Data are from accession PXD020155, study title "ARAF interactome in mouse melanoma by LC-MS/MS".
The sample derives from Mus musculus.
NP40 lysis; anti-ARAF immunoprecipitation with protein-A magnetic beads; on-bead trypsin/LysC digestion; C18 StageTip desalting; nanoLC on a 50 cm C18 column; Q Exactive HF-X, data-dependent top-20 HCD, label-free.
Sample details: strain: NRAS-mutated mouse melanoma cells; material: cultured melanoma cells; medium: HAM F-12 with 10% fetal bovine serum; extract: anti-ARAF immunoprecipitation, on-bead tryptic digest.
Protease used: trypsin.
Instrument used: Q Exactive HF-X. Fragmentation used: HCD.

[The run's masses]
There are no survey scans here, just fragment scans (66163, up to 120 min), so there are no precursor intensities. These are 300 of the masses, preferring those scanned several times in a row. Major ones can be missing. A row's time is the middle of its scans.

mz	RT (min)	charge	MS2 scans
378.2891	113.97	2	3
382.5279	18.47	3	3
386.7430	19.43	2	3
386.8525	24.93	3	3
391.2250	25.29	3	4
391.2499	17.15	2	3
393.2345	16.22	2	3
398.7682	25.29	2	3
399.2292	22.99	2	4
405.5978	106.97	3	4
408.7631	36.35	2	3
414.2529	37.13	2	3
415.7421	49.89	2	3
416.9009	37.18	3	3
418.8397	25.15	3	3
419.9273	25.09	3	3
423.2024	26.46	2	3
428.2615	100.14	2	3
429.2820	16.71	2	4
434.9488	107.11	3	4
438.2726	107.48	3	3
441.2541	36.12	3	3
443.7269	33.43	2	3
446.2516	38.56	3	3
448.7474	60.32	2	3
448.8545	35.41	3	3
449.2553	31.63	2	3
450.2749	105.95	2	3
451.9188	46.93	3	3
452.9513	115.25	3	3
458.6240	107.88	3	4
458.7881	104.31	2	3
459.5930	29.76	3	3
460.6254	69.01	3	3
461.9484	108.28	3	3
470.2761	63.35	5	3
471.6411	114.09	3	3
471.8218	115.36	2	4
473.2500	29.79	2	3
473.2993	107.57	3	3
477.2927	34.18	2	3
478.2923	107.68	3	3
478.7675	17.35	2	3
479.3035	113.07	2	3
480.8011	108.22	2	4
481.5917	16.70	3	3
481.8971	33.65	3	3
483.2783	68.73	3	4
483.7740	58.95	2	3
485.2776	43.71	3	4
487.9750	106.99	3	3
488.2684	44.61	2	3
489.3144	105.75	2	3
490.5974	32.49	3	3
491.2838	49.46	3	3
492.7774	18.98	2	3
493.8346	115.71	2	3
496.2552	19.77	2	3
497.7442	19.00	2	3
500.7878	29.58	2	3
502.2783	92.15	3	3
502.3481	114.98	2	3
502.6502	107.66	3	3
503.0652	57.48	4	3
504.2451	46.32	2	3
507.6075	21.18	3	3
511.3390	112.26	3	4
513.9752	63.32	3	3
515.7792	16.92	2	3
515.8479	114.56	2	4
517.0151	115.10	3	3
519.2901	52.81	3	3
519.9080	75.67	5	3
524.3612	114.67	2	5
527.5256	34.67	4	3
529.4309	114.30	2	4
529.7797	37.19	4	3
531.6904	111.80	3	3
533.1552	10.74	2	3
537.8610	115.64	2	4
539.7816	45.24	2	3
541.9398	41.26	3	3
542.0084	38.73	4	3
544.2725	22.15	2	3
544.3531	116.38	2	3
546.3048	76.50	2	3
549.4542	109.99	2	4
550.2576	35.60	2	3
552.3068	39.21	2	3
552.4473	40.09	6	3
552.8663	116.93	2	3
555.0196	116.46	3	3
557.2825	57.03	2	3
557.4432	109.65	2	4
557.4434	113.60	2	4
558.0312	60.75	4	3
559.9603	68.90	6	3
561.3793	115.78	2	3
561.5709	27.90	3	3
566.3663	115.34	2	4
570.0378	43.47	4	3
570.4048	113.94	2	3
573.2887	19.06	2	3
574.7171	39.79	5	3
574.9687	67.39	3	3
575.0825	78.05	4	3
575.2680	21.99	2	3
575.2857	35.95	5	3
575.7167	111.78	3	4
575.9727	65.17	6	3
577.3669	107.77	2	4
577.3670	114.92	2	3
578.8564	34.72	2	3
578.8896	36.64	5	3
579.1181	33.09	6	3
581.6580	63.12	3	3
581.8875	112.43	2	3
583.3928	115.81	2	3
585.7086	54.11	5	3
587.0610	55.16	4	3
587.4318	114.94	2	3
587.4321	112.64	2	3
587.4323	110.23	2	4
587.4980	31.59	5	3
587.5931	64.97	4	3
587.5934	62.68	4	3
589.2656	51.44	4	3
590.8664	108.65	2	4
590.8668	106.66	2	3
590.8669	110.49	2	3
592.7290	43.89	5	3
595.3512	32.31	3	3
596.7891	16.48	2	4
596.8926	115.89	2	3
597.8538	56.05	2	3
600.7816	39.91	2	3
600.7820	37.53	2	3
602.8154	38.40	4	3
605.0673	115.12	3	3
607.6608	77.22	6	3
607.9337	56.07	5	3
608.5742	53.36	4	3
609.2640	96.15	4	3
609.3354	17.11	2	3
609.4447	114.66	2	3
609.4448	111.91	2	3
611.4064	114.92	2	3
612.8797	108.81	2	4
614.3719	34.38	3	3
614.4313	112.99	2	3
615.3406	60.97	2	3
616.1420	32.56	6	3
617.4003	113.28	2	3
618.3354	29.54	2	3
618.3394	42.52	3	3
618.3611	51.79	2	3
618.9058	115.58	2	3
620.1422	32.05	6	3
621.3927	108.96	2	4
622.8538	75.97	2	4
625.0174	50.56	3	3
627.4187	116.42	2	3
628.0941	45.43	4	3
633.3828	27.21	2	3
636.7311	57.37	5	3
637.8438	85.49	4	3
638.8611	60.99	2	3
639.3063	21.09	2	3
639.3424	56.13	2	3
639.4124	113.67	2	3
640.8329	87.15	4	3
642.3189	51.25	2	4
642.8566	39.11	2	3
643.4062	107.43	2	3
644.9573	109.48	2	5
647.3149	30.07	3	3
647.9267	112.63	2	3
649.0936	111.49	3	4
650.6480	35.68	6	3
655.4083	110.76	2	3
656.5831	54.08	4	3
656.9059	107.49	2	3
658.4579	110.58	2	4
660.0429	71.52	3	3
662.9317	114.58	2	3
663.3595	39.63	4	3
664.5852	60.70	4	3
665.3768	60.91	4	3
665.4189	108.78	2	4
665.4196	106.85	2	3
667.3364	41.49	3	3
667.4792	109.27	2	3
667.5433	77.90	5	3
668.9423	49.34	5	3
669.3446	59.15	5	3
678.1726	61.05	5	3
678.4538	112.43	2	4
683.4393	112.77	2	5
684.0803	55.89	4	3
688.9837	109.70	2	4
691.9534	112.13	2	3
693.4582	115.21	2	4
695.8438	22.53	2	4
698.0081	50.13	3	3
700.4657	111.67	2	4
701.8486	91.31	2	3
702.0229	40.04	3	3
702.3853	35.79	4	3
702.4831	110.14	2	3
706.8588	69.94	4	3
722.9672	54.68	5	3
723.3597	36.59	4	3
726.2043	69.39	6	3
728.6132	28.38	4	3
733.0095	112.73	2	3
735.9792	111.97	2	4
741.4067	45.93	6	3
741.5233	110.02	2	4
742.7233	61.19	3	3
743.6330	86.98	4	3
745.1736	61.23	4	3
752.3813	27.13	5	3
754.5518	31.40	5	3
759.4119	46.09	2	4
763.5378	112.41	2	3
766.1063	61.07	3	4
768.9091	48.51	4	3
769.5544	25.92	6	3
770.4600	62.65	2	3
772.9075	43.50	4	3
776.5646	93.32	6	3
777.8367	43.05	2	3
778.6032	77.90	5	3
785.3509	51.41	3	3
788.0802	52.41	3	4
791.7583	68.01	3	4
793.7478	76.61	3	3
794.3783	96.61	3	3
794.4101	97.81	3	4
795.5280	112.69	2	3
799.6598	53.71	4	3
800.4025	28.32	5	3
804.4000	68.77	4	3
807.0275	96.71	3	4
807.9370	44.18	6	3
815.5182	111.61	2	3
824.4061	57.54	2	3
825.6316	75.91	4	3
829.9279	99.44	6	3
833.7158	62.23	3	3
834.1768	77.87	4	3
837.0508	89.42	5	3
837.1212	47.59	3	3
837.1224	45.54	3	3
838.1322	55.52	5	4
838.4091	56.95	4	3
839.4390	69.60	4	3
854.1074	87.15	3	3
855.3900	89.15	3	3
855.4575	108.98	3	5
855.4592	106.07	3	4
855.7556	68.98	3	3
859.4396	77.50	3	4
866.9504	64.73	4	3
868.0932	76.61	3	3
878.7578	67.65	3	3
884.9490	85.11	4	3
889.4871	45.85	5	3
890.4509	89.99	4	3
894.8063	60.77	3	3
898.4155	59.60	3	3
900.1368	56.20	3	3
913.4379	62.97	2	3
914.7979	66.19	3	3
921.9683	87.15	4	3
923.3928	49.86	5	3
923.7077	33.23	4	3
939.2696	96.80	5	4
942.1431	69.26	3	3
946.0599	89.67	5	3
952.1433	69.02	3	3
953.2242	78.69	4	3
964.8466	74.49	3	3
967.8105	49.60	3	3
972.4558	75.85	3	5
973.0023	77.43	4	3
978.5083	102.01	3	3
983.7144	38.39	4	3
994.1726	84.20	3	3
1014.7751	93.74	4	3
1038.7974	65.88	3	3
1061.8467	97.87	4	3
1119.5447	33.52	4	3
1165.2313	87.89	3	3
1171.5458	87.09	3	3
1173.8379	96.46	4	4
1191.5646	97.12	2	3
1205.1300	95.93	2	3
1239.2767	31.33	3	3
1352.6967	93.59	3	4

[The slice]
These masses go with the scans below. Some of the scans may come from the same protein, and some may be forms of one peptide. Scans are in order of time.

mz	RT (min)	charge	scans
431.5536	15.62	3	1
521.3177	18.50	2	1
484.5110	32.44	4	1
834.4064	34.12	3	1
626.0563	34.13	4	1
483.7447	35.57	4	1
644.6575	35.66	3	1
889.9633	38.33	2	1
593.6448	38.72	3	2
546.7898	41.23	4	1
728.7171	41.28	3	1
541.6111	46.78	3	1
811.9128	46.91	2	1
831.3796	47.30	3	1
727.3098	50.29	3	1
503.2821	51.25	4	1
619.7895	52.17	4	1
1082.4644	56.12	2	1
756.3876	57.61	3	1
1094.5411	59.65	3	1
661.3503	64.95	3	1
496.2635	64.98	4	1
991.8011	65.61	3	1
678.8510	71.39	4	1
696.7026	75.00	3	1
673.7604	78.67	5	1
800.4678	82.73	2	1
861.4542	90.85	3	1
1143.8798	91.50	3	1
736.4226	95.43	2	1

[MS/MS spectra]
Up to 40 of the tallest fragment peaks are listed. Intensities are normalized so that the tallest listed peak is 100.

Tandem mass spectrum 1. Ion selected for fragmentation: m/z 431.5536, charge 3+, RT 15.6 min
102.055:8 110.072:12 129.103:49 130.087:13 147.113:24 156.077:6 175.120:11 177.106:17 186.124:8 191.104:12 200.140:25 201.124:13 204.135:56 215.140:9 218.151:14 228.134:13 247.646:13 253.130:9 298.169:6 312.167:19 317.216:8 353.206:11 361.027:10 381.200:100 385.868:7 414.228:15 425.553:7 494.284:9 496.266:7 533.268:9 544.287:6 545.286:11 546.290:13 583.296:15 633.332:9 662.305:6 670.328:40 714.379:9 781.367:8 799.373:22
Rank 1: RSHLESSSRPH
Confidence: very high, 99%
Could also be: n/a
Protein: Uridine-cytidine kinase 1 (Uck1, P52623)
Marked peaks: b3 at 381.200 | y6 at 670.328 | y7 at 799.373 | b5++ at 312.167 | y5 at 583.296 | b4++ at 247.646 | b3++ at 191.104 | H immonium at 110.072 | a3 at 353.206 | b4 at 494.284 | y2 at 253.130 | y7-H2O at 781.367 | E immonium at 102.055 | precursor-H2O+++ at 425.553 | y4 at 496.266 | y1 at 156.077

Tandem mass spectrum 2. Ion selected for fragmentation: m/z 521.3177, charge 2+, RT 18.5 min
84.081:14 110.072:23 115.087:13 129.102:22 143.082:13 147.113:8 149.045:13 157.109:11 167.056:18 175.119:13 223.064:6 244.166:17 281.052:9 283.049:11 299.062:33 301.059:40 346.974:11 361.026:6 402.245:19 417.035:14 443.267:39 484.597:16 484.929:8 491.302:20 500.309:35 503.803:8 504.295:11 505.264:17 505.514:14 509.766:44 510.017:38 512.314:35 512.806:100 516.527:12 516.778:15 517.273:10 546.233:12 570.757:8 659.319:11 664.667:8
Rank 1: RVLRDVQR
Confidence: very high, 99%
Could also be: n/a
Protein: Uridine-cytidine kinase 1 (Uck1, P52623)
Marked peaks: precursor-NH3++ at 512.806 | y7++ at 443.267 | precursor-H2O++ at 512.314 | y3 at 402.245 | y1 at 175.119 | y1-H2O at 157.109 | y4 at 517.273

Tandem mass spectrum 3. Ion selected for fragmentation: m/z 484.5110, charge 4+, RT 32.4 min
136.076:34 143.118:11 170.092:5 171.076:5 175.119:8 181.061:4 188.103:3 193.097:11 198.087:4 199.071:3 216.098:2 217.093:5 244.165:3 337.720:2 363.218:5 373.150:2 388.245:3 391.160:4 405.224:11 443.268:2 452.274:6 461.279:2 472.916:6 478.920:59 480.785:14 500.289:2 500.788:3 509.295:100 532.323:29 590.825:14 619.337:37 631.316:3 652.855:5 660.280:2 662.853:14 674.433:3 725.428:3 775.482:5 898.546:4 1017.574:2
Rank 1: RTFPEPGDHPGVLATGKR
Confidence: high, 90%
Could also be: n/a
Protein: Uridine-cytidine kinase 1 (Uck1, P52623)
Marked peaks: y10-H2O++ at 509.295 | y5 at 532.323 | b3 at 405.224 | y1 at 175.119 | y13++ at 652.855 | y9 at 898.546 | b5 at 631.316 | y4-H2O at 443.268 | y4 at 461.279

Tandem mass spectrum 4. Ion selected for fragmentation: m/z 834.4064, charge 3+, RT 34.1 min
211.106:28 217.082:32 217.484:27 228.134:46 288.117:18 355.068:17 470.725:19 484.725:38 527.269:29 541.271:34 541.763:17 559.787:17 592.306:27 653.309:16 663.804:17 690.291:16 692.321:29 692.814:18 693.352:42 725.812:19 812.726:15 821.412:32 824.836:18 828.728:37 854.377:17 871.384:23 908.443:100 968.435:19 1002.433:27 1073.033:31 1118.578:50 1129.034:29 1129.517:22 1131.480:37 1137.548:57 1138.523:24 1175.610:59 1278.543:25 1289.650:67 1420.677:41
Rank 1: VQEGKDSSHLMNGPISQTTSQTR
Confidence: very high, 99%
Could also be: n/a
Protein: La-related protein 4B (Larp4b, Q6A0A2)
Marked peaks: y8 at 908.443 | y12 at 1289.650 | y11 at 1175.610 | y21++ at 1137.548 | y10 at 1118.578 | b2 at 228.134 | y6 at 693.352 | y13 at 1420.677 | b9++ at 484.725 | precursor-NH3+++ at 828.728 | b10++ at 541.271 | y7 at 821.412 | y20++ at 1073.033 | y21-NH3++ at 1129.034 | b13++ at 692.321 | b2-NH3 at 211.106 | y5 at 592.306 | b9 at 968.435 | b12++ at 663.804 | y10++ at 559.787
Probably co-isolated: SEATFEMSMHHTMK (2+), giving b2 at 217.082 | b3 at 288.117 | y8 at 1002.433 | y9 at 1131.480 | y10 at 1278.543

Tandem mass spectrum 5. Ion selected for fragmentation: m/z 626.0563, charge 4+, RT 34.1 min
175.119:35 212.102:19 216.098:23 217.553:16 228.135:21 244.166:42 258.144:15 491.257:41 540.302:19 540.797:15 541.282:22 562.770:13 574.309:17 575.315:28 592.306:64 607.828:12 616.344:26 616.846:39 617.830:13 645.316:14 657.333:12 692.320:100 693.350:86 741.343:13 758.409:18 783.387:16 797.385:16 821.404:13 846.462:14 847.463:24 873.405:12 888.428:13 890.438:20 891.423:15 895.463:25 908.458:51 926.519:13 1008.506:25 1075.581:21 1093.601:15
Same neutral mass as scan 4, in a different charge state and at about the same time. Recurring here: that scan's b2, b13++, y5, y6, y7 and y8.
Rank 1: VQEGKDSSHLMNGPISQTTSQTR
Confidence: high, 90%
Could also be: n/a
Protein: La-related protein 4B (Larp4b, Q6A0A2)
Marked peaks: b13++ at 692.320 | y6 at 693.350 | y5 at 592.306 | y8 at 908.458 | y4 at 491.257 | y1 at 175.119 | internal SQ at 216.098 | b2 at 228.135 | y8-H2O at 890.438 | b15++ at 797.385 | y8-NH3 at 891.423 | y12++ at 645.316 | y7 at 821.404 | b6 at 657.333
Probably co-isolated: GISVHISNAEPK (2+), giving y2 at 244.166 | b3 at 258.144 | y7 at 758.409 | y8 at 895.463 | b10 at 1008.506

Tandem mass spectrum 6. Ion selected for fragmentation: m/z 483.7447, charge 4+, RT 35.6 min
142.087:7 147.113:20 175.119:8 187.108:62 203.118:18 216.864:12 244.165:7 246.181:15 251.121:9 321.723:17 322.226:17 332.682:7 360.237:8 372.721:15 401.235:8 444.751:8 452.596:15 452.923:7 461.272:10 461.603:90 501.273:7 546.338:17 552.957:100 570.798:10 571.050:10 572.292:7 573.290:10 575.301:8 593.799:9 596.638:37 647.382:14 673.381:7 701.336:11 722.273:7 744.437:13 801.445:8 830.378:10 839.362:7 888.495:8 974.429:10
Rank 1: DVGRPNFEESGPTSVGRK
Confidence: high, 90%
Could also be: n/a
Protein: GRB10-interacting GYF protein 2 (Gigyf2, Q6Y7W8)
Marked peaks: a2 at 187.108 | y1 at 147.113 | y5 at 546.338 | y7++ at 372.721 | y6 at 647.382 | y7 at 744.437 | y16+++ at 573.290 | y9 at 888.495 | y9++ at 444.751 | y3 at 360.237 | y8 at 801.445 | y8++ at 401.235

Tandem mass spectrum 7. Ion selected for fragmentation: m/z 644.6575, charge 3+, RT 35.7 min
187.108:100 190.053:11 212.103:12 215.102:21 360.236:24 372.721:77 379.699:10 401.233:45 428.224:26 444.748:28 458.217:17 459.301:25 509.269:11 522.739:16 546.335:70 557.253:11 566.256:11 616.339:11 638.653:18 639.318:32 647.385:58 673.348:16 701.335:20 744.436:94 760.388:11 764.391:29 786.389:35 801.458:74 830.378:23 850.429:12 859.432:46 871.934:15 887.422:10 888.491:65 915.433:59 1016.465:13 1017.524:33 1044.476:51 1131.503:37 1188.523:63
The same neutral mass as scan 6, in a different charge state and at about the same time. Shared peaks include scan 6's y5, y6, y7, y7++, y8, y8++, y9 and y9++.
Rank 1: DVGRPNFEESGPTSVGRK
Confidence: very high, 99%
Could also be: n/a
Protein: GRB10-interacting GYF protein 2 (Gigyf2, Q6Y7W8)
Marked peaks: a2 at 187.108 | y7 at 744.436 | y7++ at 372.721 | y8 at 801.458 | y5 at 546.335 | y9 at 888.491 | b11 at 1188.523 | b8 at 915.433 | y6 at 647.385 | b9 at 1044.476 | y16++ at 859.432 | y8++ at 401.233 | b10 at 1131.503 | b7 at 786.389 | y10 at 1017.524 | b6 at 639.318 | y9++ at 444.748 | b4 at 428.224 | y4 at 459.301 | y3 at 360.236 | b2 at 215.102 | precursor-H2O+++ at 638.653 | b8++ at 458.217 | b9++ at 522.739 | y16-H2O++ at 850.429 | internal PN at 212.103 | b10++ at 566.256 | b10-H2O++ at 557.253 | y10++ at 509.269

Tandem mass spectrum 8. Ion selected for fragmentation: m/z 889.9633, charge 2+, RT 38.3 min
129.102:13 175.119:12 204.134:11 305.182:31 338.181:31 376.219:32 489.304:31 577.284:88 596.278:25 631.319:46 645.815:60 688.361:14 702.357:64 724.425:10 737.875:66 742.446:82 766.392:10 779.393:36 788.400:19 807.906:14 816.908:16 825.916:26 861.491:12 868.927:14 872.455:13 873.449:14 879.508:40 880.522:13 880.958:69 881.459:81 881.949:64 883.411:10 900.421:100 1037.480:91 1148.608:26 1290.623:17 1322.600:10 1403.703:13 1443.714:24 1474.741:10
Compared with scan 3, this peptide measures about 156.10 Da lighter. The peaks in common include that scan's b5. Moved by the same mass: that scan's y4 to 305.182 (y3 here), y5 to 376.219 (y4 here), y9 to 742.446 (y8 here).
Rank 1: RTFPEPGDHPGVLATGK
Confidence: very high, 99%
Could also be: n/a
Protein: Uridine-cytidine kinase 1 (Uck1, P52623)
Marked peaks: b8 at 900.421 | b9 at 1037.480 | y8 at 742.446 | precursor-H2O++ M+1 at 881.459 | precursor-H2O++ at 880.958 | b14++ at 737.875 | b13++ at 702.357 | b12++ at 645.815 | b5 at 631.319 | y9 at 879.508 | b15-H2O++ at 779.393 | y4 at 376.219 | y3 at 305.182 | y5 at 489.304 | y12 at 1148.608 | b11++ at 596.278 | b15++ at 788.400 | b12 at 1290.623 | b16++ at 816.908 | b16-H2O++ at 807.906 | y1-H2O at 129.102 | b13 at 1403.703 | y9-H2O at 861.491 | y2 at 204.134 | b14 at 1474.741

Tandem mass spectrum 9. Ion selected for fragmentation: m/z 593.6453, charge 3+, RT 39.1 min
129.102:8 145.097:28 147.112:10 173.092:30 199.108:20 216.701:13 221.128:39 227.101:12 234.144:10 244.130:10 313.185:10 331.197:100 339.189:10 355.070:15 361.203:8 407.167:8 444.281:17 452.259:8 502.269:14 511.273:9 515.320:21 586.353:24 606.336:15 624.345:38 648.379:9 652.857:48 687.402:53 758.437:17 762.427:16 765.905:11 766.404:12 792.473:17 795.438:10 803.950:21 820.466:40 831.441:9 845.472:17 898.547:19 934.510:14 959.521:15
Rank 1: TFPEPGDHPGVLATGKR
Confidence: low, 60%
Could also be: n/a
Protein: Uridine-cytidine kinase 1 (Uck1, P52623), if the peptide is right
Marked peaks: y13++ at 652.857 | a2 at 221.128 | y9 at 898.547 | y15++ M+1 at 766.404 | y15++ at 765.905
Probably co-isolated: ATPRPTPVNSATAALPSK (3+), giving y1 at 147.112 | b2 at 173.092 | y2 at 234.144 | y3 at 331.197 | y4 at 444.281 | y5 at 515.320 | y6 at 586.353 | b6 at 624.345 | y7 at 687.402 | y8 at 758.437 | b8 at 820.466 | y9 at 845.472 | b9 at 934.510 | y10 at 959.521

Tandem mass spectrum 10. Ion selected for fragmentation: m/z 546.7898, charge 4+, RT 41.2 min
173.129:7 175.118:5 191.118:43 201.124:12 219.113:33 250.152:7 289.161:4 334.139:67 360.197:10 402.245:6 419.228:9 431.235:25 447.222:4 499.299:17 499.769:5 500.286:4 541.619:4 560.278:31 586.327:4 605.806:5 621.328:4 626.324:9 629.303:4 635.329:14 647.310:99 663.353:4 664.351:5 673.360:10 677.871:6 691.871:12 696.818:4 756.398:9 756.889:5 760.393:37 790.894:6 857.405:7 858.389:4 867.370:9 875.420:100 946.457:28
Rank 1: REIGTGRVEPSSLESSPGLGR
Confidence: high, 90%
Could also be: n/a
Protein: La-related protein 4B (Larp4b, Q6A0A2)
Marked peaks: b3-H2O++ at 191.118 | y5 at 499.299 | b12++ at 635.329 | b13++ at 691.871 | y7 at 673.360 | b14++ at 756.398 | b12-H2O++ at 626.324 | y5++ at 250.152 | y4 at 402.245 | b9++ at 499.769 | y1 at 175.118 | y6 at 586.327

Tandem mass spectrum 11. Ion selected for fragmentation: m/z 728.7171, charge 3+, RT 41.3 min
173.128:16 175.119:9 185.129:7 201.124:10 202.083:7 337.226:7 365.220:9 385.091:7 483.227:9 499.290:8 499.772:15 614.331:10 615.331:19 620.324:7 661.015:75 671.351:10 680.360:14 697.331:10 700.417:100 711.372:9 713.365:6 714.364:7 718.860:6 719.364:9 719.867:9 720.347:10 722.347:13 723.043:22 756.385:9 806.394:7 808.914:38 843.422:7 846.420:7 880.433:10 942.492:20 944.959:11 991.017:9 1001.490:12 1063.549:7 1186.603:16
The same neutral mass as scan 10, in a different charge state and at about the same time. The peaks in common include that scan's b9++, b14++, y1 and y5.
Rank 1: REIGTGRVEPSSLESSPGLGR
Confidence: high, 90%
Could also be: n/a
Protein: La-related protein 4B (Larp4b, Q6A0A2)
Marked peaks: precursor-NH3+++ at 723.043 | y12 at 1186.603 | b9++ at 499.772 | b6 at 614.331 | y1 at 175.119 | b14++ at 756.385 | y5 at 499.290 | b16++ at 843.422

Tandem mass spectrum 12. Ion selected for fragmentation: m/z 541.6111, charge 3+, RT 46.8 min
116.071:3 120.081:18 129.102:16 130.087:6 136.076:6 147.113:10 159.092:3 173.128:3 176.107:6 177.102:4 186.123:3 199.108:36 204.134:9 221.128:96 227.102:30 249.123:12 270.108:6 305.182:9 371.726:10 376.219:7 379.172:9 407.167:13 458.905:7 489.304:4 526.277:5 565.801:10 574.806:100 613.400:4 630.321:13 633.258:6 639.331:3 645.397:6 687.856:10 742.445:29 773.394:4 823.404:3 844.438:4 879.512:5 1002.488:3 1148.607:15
Compared with scan 8, this peptide measures about 156.10 Da lighter. Recurring here: scan 8's y2, y3, y4, y5, y8, y9 and y12.
Rank 1: TFPEPGDHPGVLATGK
Confidence: very high, 99%
Could also be: n/a
Protein: Uridine-cytidine kinase 1 (Uck1, P52623)
Marked peaks: y12++ at 574.806 | a2 at 221.128 | internal PE-CO at 199.108 | internal PE at 227.102 | y8 at 742.445 | F immonium at 120.081 | y1-H2O at 129.102 | y12 at 1148.607 | internal PGDH at 407.167 | y13-H2O++ at 630.321 | b2 at 249.123 | y1 at 147.113 | y12-H2O++ at 565.801 | y14++ at 687.856 | y8++ at 371.726 | y2 at 204.134 | y3 at 305.182 | y4 at 376.219 | y14+++ at 458.905 | y1-NH3 at 130.087 | internal PGD at 270.108 | y7 at 645.397 | y9 at 879.512 | y11++ at 526.277 | y5 at 489.304 | y2-H2O at 186.123 | y13++ at 639.331

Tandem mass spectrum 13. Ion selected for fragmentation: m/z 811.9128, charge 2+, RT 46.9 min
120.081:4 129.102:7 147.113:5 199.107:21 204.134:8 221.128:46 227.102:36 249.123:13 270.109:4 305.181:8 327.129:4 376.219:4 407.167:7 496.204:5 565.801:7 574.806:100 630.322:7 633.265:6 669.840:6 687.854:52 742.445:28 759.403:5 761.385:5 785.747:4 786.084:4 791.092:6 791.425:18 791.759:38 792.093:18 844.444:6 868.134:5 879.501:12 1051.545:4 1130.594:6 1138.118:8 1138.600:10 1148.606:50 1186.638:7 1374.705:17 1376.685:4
Same neutral mass as scan 12, in a different charge state and at about the same time. The peaks in common include scan 12's y2, y3, y4, y8, y9, y12, y12++ and y14++.
Rank 1: TFPEPGDHPGVLATGK
Confidence: very high, 99%
Could also be: n/a
Protein: Uridine-cytidine kinase 1 (Uck1, P52623)
Marked peaks: y12++ at 574.806 | y14++ at 687.854 | y12 at 1148.606 | a2 at 221.128 | internal PE at 227.102 | y8 at 742.445 | internal PE-CO at 199.107 | y14 at 1374.705 | b2 at 249.123 | y9 at 879.501 | y3 at 305.181 | y2 at 204.134 | y13-H2O++ at 630.322 | y1-H2O at 129.102 | y12-H2O++ at 565.801 | internal PGDH at 407.167 | internal PEPGDH at 633.265 | y12-H2O at 1130.594 | y1 at 147.113 | y15++ at 761.385 | internal PEPGD at 496.204 | y4 at 376.219 | internal PGD at 270.109 | F immonium at 120.081 | y11 at 1051.545

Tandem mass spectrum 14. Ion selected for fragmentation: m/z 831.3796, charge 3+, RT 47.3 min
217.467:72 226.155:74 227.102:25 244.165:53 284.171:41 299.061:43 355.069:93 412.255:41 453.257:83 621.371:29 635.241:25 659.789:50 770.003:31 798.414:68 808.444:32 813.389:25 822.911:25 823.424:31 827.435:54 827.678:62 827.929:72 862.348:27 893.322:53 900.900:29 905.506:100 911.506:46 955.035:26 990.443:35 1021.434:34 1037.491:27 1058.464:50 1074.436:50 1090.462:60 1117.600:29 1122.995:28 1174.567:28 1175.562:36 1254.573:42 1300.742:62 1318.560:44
Rank 1: ALKGQYNFDHPDAFDNDLM[Oxidation]HK
Confidence: low, 60%
Could also be: n/a
Protein: Uridine-cytidine kinase 1 (Uck1, P52623), if the peptide is right
Marked peaks: y18++ at 1090.462 | y18-CH4SO++ at 1058.464 | y11++ at 659.789 | y11 at 1318.560 | b11-NH3 at 1254.573 | y2 at 284.171 | b10 M+1 at 1175.562 | y19+++ at 770.003 | b10 at 1174.567 | b9 at 1037.491

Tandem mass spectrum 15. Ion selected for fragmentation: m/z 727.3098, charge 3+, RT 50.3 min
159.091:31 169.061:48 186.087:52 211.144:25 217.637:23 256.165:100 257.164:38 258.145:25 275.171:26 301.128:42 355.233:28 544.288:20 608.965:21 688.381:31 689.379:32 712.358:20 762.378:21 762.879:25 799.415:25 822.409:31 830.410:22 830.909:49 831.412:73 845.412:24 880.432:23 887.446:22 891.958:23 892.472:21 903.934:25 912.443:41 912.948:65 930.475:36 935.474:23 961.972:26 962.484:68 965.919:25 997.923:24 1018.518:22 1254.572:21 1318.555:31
Rank 1: GQYNFDHPDAFDNDLM[Oxidation]HK
Confidence: low, 60%
Could also be: n/a
Protein: Uridine-cytidine kinase 1 (Uck1, P52623), if the peptide is right
Marked peaks: b2 at 186.087 | b2-NH3 at 169.061 | y11 at 1318.555 | y16-CH4SO++ at 965.919 | y16++ at 997.923 | y11-CH4SO at 1254.572 | y4 at 544.288

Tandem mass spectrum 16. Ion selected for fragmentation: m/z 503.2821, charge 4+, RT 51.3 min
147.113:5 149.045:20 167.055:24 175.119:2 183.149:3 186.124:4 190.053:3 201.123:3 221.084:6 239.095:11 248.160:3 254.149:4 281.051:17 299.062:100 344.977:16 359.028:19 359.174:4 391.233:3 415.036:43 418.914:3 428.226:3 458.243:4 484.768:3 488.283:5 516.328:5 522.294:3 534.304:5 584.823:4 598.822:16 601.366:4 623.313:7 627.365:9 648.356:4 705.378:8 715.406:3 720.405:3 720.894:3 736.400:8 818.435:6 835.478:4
Rank 1: IRENDARLVEVNLNNIK
Confidence: high, 90%
Could also be: n/a
Protein: Tropomodulin-3 (Tmod3, Q9JHJ0)
Marked peaks: b10++ at 598.822 | b12++ at 705.378 | y1 at 147.113 | y4 at 488.283 | b9++ at 534.304 | b11++ at 648.356 | y5 at 601.366 | b7++ at 428.226 | y6 at 715.406 | b8++ at 484.768

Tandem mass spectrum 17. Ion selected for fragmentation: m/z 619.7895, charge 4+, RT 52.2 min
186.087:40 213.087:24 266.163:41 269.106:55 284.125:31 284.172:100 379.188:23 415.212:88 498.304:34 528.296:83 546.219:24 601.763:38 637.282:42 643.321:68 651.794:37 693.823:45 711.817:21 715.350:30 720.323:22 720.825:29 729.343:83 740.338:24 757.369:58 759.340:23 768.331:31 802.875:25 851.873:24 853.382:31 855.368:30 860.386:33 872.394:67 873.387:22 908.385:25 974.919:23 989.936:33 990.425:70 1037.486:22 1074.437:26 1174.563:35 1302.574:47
Rank 1: ALKGQYNFDHPDAFDNDLMHK
Confidence: very high, 99%
Could also be: n/a
Protein: Uridine-cytidine kinase 1 (Uck1, P52623)
Marked peaks: y2 at 284.172 | y3 at 415.212 | y4 at 528.296 | b13++ at 729.343 | y5 at 643.321 | y7 at 872.394 | y6 at 757.369 | internal MH at 269.106 | y11 at 1302.574 | b12++ at 693.823 | y2-H2O at 266.163 | internal GQ at 186.087 | y11++ at 651.794 | b10 at 1174.563 | b5 at 498.304 | b15++ at 860.386 | y16++ at 989.936 | internal PDA at 284.125 | y7-NH3 at 855.368 | b13-NH3++ at 720.825 | b14++ at 802.875 | y15++ at 908.385 | internal PDAFD at 546.219 | internal PD at 213.087 | b15-NH3++ at 851.873 | y6-NH3 at 740.338 | b17++ at 974.919 | y6++ at 379.188 | y12++ at 720.323 | y12-NH3++ at 711.817

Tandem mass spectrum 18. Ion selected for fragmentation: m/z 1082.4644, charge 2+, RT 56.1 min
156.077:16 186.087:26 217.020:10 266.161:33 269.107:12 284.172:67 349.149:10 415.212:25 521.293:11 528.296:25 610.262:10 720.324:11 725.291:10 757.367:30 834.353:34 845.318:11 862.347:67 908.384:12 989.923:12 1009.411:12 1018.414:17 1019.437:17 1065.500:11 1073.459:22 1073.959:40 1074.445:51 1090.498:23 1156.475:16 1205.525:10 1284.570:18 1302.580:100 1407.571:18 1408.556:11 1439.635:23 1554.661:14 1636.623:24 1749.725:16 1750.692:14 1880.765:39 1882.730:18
Compared with scan 17, this peptide measures about 312.21 Da lighter. The peaks in common include scan 17's y2, y3, y4, y6, y11, y12++, y15++ and y16++. Moved by the same mass: that scan's b5 to 186.087 (b2 here), b10 to 862.347 (b7 here).
Rank 1: GQYNFDHPDAFDNDLMHK
Confidence: very high, 99%
Could also be: n/a
Protein: Uridine-cytidine kinase 1 (Uck1, P52623)
Marked peaks: y11 at 1302.580 | b7 at 862.347 | y2 at 284.172 | precursor-NH3++ at 1073.959 | b16 at 1880.765 | a7 at 834.353 | y2-H2O at 266.161 | y6 at 757.367 | b2 at 186.087 | y4 at 528.296 | y3 at 415.212 | b14 at 1636.623 | y9 at 1090.498 | y12 at 1439.635 | precursor-H2O++ at 1073.459 | b12 at 1407.571 | y11-H2O at 1284.570 | b15 at 1749.725 | y13 at 1554.661 | y16++ at 989.923 | b17++ at 1009.411 | y15++ at 908.384 | internal MH at 269.107 | b7-NH3 at 845.318 | y12++ at 720.324 | y10 at 1205.525 | b6 at 725.291 | b5 at 610.262 | b3 at 349.149

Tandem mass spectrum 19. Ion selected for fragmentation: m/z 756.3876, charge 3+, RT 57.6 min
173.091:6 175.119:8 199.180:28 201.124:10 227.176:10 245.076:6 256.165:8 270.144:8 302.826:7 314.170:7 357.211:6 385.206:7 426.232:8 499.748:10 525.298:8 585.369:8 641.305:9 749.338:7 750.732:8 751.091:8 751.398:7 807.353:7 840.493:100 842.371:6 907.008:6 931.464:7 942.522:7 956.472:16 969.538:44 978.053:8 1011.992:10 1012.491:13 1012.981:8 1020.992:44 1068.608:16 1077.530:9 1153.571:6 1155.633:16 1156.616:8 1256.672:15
Rank 1: LIESAEELIRDGRYTDATSK
Confidence: high, 90%
Could also be: n/a
Protein: DnaJ homolog subfamily C member 3 (Dnajc3, Q91YW3)
Marked peaks: y18++ at 1020.992 | a2 at 199.180 | y17++ at 956.472 | y18-H2O++ M+1 at 1012.491 | b2 at 227.176 | y9++ at 499.748 | y18-H2O++ at 1011.992 | y19++ at 1077.530 | b16++ at 931.464

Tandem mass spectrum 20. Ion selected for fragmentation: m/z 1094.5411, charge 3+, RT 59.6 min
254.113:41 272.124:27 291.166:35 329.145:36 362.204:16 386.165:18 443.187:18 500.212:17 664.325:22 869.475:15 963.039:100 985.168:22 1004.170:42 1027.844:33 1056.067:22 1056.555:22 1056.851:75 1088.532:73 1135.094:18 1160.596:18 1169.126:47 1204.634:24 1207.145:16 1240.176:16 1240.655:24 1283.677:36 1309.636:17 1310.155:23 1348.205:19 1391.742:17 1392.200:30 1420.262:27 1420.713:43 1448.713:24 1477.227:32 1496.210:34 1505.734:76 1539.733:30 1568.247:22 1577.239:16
Rank 1: [Acetyl]-ASAGGGGSESAAPEADRPQPRPFLIGVSGGTASGK
Confidence: very high, 99%
Could also be: n/a
Protein: Uridine-cytidine kinase 1 (Uck1, P52623)
Marked peaks: y19++ at 963.039 | y32++ at 1505.734 | y34+++ at 1056.851 | precursor-H2O+++ at 1088.532 | y23++ at 1169.126 | y32+++ at 1004.170 | b3-H2O at 254.113 | y26++ at 1283.677 | b4 at 329.145 | y3 at 291.166 | b32++ at 1496.210 | y33+++ at 1027.844 | y31++ at 1477.227 | b33++ at 1539.733 | b3 at 272.124 | y24++ at 1204.634 | y30++ at 1448.713 | b34++ at 1568.247 | y21++ at 1056.067 | y8 at 664.325 | y27++ at 1348.205 | b5 at 386.165 | y23-NH3++ at 1160.596 | b6 at 443.187 | b27++ at 1309.636 | b7 at 500.212 | y25++ at 1240.176 | y4 at 362.204

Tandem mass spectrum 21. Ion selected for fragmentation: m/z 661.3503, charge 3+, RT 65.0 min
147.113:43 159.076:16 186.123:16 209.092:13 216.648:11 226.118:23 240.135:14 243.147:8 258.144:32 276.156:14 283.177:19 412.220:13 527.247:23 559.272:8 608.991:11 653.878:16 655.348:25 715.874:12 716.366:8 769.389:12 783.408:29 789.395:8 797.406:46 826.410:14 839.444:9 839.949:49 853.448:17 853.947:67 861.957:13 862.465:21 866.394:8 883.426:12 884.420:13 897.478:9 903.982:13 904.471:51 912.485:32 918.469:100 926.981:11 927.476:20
Rank 1: SATGPFDRERLLSYLEK
Confidence: very high, 99%
Could also be: n/a
Protein: Tropomodulin-3 (Tmod3, Q9JHJ0)
Marked peaks: b16++ at 918.469 | b15++ at 853.947 | b14++ at 797.406 | y1 at 147.113 | y2-H2O at 258.144 | y15++ at 912.485 | precursor-H2O+++ at 655.348 | y14++ M+1 at 862.465 | y14-NH3++ at 853.448 | b2 at 159.076 | y10++ at 653.878 | y2 at 276.156 | y15-NH3++ at 903.982 | y14++ at 861.957 | b13++ at 715.874 | b10++ at 559.272

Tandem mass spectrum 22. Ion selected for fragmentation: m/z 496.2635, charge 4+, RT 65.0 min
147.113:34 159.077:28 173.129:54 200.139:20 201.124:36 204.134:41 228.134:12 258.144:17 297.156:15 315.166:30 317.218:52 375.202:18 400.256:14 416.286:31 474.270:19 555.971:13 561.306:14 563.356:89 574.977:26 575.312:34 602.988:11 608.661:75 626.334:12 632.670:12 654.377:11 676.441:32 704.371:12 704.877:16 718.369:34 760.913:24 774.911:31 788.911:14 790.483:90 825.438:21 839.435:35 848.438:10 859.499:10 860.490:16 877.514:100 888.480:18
Rank 1: SATGPFDRERLLSYLEK
Confidence: high, 90%
Could also be: n/a
Protein: Tropomodulin-3 (Tmod3, Q9JHJ0)
Marked peaks: y15+++ at 608.661 | y1 at 147.113 | y14+++ M+1 at 575.312 | b2 at 159.077 | y14+++ at 574.977 | y2-H2O at 258.144 | y13+++ at 555.971
Probably co-isolated: LSNIFVIGK (2+), giving b2 at 201.124 | y2 at 204.134 | b3 at 315.166 | y3 at 317.218 | y4 at 416.286 | y5 at 563.356 | y6 at 676.441 | y7 at 790.483 | y8 at 877.514

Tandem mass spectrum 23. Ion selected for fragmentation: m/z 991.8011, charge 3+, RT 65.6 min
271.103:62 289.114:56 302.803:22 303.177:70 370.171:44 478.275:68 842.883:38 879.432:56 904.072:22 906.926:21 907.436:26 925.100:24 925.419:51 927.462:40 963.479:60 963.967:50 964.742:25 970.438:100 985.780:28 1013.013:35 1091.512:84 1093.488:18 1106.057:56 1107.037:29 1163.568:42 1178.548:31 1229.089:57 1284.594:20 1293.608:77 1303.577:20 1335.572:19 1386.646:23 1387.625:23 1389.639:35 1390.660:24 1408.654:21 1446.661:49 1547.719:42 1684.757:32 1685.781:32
Rank 1: SNSVEMDWVLKHTGPNSPDTANDGFVR
Confidence: very high, 99%
Could also be: n/a
Protein: Heterogeneous nuclear ribonucleoprotein H2 (Hnrnph2, P70333)
Marked peaks: y10 at 1091.512 | y23++ at 1293.608 | y4 at 478.275 | b3-H2O at 271.103 | y18++ at 963.479 | y22++ at 1229.089 | y20++ at 1106.057 | b3 at 289.114 | y8 at 879.432 | y14 at 1446.661 | b4-H2O at 370.171 | y21++ at 1163.568 | y15 at 1547.719 | y16++ at 842.883 | y19++ at 1013.013 | y13 at 1389.639 | y16 at 1684.757 | y11 at 1178.548 | precursor-H2O+++ at 985.780 | y17++ M+1 at 907.436 | y25++ at 1386.646 | b12-H2O at 1408.654 | y17++ at 906.926 | y23-H2O++ at 1284.594

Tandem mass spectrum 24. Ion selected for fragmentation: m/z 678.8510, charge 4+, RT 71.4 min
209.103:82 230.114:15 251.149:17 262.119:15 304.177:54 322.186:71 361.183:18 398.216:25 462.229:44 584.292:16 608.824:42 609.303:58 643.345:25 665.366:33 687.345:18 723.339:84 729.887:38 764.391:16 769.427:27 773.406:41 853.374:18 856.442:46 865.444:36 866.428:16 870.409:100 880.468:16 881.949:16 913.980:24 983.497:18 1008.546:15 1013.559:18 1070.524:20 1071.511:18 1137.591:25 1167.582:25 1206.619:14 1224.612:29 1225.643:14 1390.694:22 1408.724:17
Rank 1: HAIPSTERGPGLLESPSIFNFTADR
Confidence: very high, 99%
Could also be: n/a
Protein: La-related protein 4B (Larp4b, Q6A0A2)
Marked peaks: y7 at 870.409 | y6 at 723.339 | b2 at 209.103 | b3 at 322.186 | y5 at 609.303 | b3-H2O at 304.177 | b17-H2O++ at 856.442 | y4 at 462.229 | b12++ at 608.824 | b15++ at 773.406 | b14++ at 729.887 | b17++ at 865.444 | b13++ at 665.366 | y10 at 1167.582 | y9 at 1070.524 | y3 at 361.183 | y7-NH3 at 853.374 | y8 at 983.497 | b15-H2O++ at 764.391 | y10++ at 584.292 | internal FN at 262.119

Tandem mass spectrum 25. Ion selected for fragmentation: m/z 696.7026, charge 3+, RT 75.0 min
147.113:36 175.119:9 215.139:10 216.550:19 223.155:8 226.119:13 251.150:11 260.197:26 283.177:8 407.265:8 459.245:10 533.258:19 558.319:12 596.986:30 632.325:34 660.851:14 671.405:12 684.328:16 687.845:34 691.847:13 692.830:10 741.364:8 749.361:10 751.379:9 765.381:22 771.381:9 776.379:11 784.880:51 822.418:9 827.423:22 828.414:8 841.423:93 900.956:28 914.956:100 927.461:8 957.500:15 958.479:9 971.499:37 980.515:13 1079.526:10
Rank 1: LADYRYGREEMLALFLK
Confidence: high, 90%
Could also be: n/a
Protein: GRB10-interacting GYF protein 2 (Gigyf2, Q6Y7W8)
Marked peaks: b15++ at 914.956 | b14++ at 841.423 | b13++ at 784.880 | b16++ at 971.499 | y1 at 147.113 | y14+++ at 596.986 | y2 at 260.197 | b12++ at 749.361 | y3 at 407.265

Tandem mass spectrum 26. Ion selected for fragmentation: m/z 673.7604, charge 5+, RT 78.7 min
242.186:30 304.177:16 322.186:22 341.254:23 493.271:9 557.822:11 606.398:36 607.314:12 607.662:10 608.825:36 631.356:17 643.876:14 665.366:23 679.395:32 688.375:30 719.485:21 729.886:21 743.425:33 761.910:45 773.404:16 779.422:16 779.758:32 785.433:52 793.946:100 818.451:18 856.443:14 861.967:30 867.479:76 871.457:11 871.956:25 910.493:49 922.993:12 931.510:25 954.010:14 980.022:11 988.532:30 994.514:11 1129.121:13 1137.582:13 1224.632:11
Compared with scan 24, the neutral mass is about 652.39 Da heavier. Shared peaks include that scan's b3, b12++, b13++, b14++ and b15++. Shifted by that mass, divided by the ion's charge: scan 24's y10++ to 910.493 (y16++ here).
Rank 1: HAIPSTERGPGLLESPSIFNFTADRLINGVR
Confidence: high, 90%
Could also be: n/a
Protein: La-related protein 4B (Larp4b, Q6A0A2)
Marked peaks: y16++ at 910.493 | y13++ at 761.910 | b12++ at 608.825 | y15++ at 861.967 | y12++ at 688.375 | b13++ at 665.366 | b3 at 322.186 | b14++ at 729.886 | y14++ at 818.451 | y11++ at 631.356 | b3-H2O at 304.177 | b15++ at 773.404 | b17-H2O++ at 856.443 | y17++ at 954.010 | b6 at 607.314 | y10++ at 557.822

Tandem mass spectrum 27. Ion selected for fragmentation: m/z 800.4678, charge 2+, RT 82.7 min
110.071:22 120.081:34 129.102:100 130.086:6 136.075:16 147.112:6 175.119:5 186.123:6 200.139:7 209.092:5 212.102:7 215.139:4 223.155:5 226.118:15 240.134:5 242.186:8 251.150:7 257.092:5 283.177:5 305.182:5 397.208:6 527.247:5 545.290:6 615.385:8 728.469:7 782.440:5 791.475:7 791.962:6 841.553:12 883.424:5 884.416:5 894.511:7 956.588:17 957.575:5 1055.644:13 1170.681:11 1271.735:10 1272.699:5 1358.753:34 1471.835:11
Rank 1: KLSTDVDLIVEVLR
Confidence: very high, 99%
Could also be: n/a
Protein: La-related protein 4B (Larp4b, Q6A0A2)
Marked peaks: y12 at 1358.753 | y8 at 956.588 | y9 at 1055.644 | y7 at 841.553 | y10 at 1170.681 | y13 at 1471.835 | y11 at 1271.735 | b2 at 242.186 | y5 at 615.385 | y6 at 728.469 | precursor-H2O++ at 791.475 | precursor-NH3++ at 791.962 | b5 at 545.290 | y1 at 175.119

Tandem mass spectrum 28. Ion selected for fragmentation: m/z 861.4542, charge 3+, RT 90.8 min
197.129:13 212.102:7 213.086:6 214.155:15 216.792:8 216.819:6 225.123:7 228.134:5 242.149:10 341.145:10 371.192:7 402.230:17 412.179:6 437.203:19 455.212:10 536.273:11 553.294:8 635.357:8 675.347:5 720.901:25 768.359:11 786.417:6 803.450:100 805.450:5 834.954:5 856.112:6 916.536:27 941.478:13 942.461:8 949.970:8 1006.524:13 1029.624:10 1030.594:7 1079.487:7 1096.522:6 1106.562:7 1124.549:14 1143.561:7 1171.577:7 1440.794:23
Rank 1: QLETVLDDLDPENALLPAGFRQK
Confidence: high, 90%
Could also be: n/a
Protein: Tropomodulin-3 (Tmod3, Q9JHJ0)
Marked peaks: y7 at 803.450 | y8 at 916.536 | y13++ at 720.901 | y13 at 1440.794 | y7++ at 402.230 | a2 at 214.155 | b10-H2O at 1124.549 | y18++ at 1006.524 | y17-NH3++ at 941.478 | internal PEN at 341.145 | b4-NH3 at 455.212 | b2 at 242.149 | y9 at 1029.624 | y5 at 635.357 | b5-H2O at 553.294 | b3 at 371.192 | b2-NH3 at 225.123 | y7-NH3 at 786.417 | internal DP at 213.086 | internal PENA at 412.179 | y15++ at 834.954

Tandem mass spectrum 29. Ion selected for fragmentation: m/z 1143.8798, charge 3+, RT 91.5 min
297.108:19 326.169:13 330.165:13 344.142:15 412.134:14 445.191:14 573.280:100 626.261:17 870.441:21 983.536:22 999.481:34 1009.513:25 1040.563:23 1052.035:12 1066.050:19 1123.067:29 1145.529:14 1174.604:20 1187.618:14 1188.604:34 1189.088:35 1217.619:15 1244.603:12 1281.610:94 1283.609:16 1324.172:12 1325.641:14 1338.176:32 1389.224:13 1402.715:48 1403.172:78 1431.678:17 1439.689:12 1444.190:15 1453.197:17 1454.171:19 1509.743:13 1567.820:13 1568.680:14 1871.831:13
Rank 1: MVRADPSLLGFSVNASSERLNMGEIETLDDY
Confidence: very high, 99%
Could also be: n/a
Protein: GRB10-interacting GYF protein 2 (Gigyf2, Q6Y7W8)
Marked peaks: b5 at 573.280 | b24++ at 1281.610 | b26++ at 1402.715 | b22++ at 1188.604 | b25++ at 1338.176 | b21++ at 1123.067 | b19++ at 1009.513 | b10 at 1040.563 | b9 at 983.536 | b8 at 870.441 | b20++ at 1066.050 | y2 at 297.108 | b27++ at 1453.197 | y5 at 626.261 | b27-H2O++ at 1444.190 | internal LDD at 344.142 | b11 at 1187.618 | internal TLDD at 445.191 | y3 at 412.134 | b28++ at 1509.743 | internal TLD at 330.165 | y16 at 1871.831

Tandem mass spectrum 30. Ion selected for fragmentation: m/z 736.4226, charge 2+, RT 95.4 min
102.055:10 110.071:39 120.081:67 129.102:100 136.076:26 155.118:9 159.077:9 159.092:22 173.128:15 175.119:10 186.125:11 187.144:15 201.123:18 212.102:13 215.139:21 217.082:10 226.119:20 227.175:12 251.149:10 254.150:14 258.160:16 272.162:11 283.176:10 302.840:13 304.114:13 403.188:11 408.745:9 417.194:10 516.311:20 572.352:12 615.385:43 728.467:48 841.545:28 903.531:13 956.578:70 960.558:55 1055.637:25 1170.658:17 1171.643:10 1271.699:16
Against scan 27, this peptide measures about 128.09 Da lighter. Recurring here: that scan's y1, y5, y6, y7, y8, y9 and y10. Moved by the same mass: that scan's b5 to 417.194 (b4 here).
Rank 1: LSTDVDLIVEVLR
Confidence: very high, 99%
Could also be: n/a
Protein: La-related protein 4B (Larp4b, Q6A0A2)
Marked peaks: y8 at 956.578 | y6 at 728.467 | y5 at 615.385 | y7 at 841.545 | y9 at 1055.637 | y4 at 516.311 | b2 at 201.123 | y10 at 1170.658 | y11 at 1271.699 | a2 at 173.128 | internal STD at 304.114 | b4 at 417.194 | E immonium at 102.055 | y1 at 175.119

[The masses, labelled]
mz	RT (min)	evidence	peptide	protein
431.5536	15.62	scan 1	RSHLESSSRPH	Uck1
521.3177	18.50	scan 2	RVLRDVQR	Uck1
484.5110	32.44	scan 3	RTFPEPGDHPGVLATGKR	Uck1
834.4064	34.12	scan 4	VQEGKDSSHLMNGPISQTTSQTR	Larp4b
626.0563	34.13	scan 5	VQEGKDSSHLMNGPISQTTSQTR	Larp4b
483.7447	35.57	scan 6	DVGRPNFEESGPTSVGRK	Gigyf2
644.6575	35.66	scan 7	DVGRPNFEESGPTSVGRK	Gigyf2
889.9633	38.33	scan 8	RTFPEPGDHPGVLATGK	Uck1
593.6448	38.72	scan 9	TFPEPGDHPGVLATGKR (uncertain)	Uck1, if the peptide is right
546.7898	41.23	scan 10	REIGTGRVEPSSLESSPGLGR	Larp4b
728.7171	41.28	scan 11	REIGTGRVEPSSLESSPGLGR	Larp4b
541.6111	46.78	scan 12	TFPEPGDHPGVLATGK	Uck1
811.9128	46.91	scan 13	TFPEPGDHPGVLATGK	Uck1
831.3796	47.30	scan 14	ALKGQYNFDHPDAFDNDLM[Oxidation]HK (uncertain)	Uck1, if the peptide is right
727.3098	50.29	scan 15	GQYNFDHPDAFDNDLM[Oxidation]HK (uncertain)	Uck1, if the peptide is right
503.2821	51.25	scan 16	IRENDARLVEVNLNNIK	Tmod3
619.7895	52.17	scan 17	ALKGQYNFDHPDAFDNDLMHK	Uck1
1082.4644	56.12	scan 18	GQYNFDHPDAFDNDLMHK	Uck1
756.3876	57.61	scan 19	LIESAEELIRDGRYTDATSK	Dnajc3
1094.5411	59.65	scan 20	[Acetyl]-ASAGGGGSESAAPEADRPQPRPFLIGVSGGTASGK	Uck1
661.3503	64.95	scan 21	SATGPFDRERLLSYLEK	Tmod3
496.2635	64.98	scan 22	SATGPFDRERLLSYLEK	Tmod3
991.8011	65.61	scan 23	SNSVEMDWVLKHTGPNSPDTANDGFVR	Hnrnph2
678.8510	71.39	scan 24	HAIPSTERGPGLLESPSIFNFTADR	Larp4b
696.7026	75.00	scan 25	LADYRYGREEMLALFLK	Gigyf2
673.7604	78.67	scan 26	HAIPSTERGPGLLESPSIFNFTADRLINGVR	Larp4b
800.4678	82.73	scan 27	KLSTDVDLIVEVLR	Larp4b
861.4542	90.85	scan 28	QLETVLDDLDPENALLPAGFRQK	Tmod3
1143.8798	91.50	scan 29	MVRADPSLLGFSVNASSERLNMGEIETLDDY	Gigyf2
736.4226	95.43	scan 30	LSTDVDLIVEVLR	Larp4b

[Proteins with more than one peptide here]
- Scans 1, 2, 3, 8, 12, 13, 17, 18 and 20: 8 peptides of Uridine-cytidine kinase 1 (Uck1, P52623). These scans cover residues 2-36, 79-99, 169-176 and 250-277 of its 277 residues. Scans 9, 14 and 15 may belong here too.
- Scans 4, 5, 10, 11, 24, 26, 27 and 30: 6 peptides of La-related protein 4B (Larp4b, Q6A0A2). These scans cover residues 18-40, 204-217, 422-452 and 475-495 of its 741 residues.
- Scans 6, 7, 25 and 29: 3 peptides of GRB10-interacting GYF protein 2 (Gigyf2, Q6Y7W8). These scans cover residues 38-54, 177-194 and 1261-1291 of its 1291 residues.
- Scans 16, 21, 22 and 28: 3 peptides of Tropomodulin-3 (Tmod3, Q9JHJ0). These scans cover residues 31-53, 59-75 and 193-209 of its 352 residues.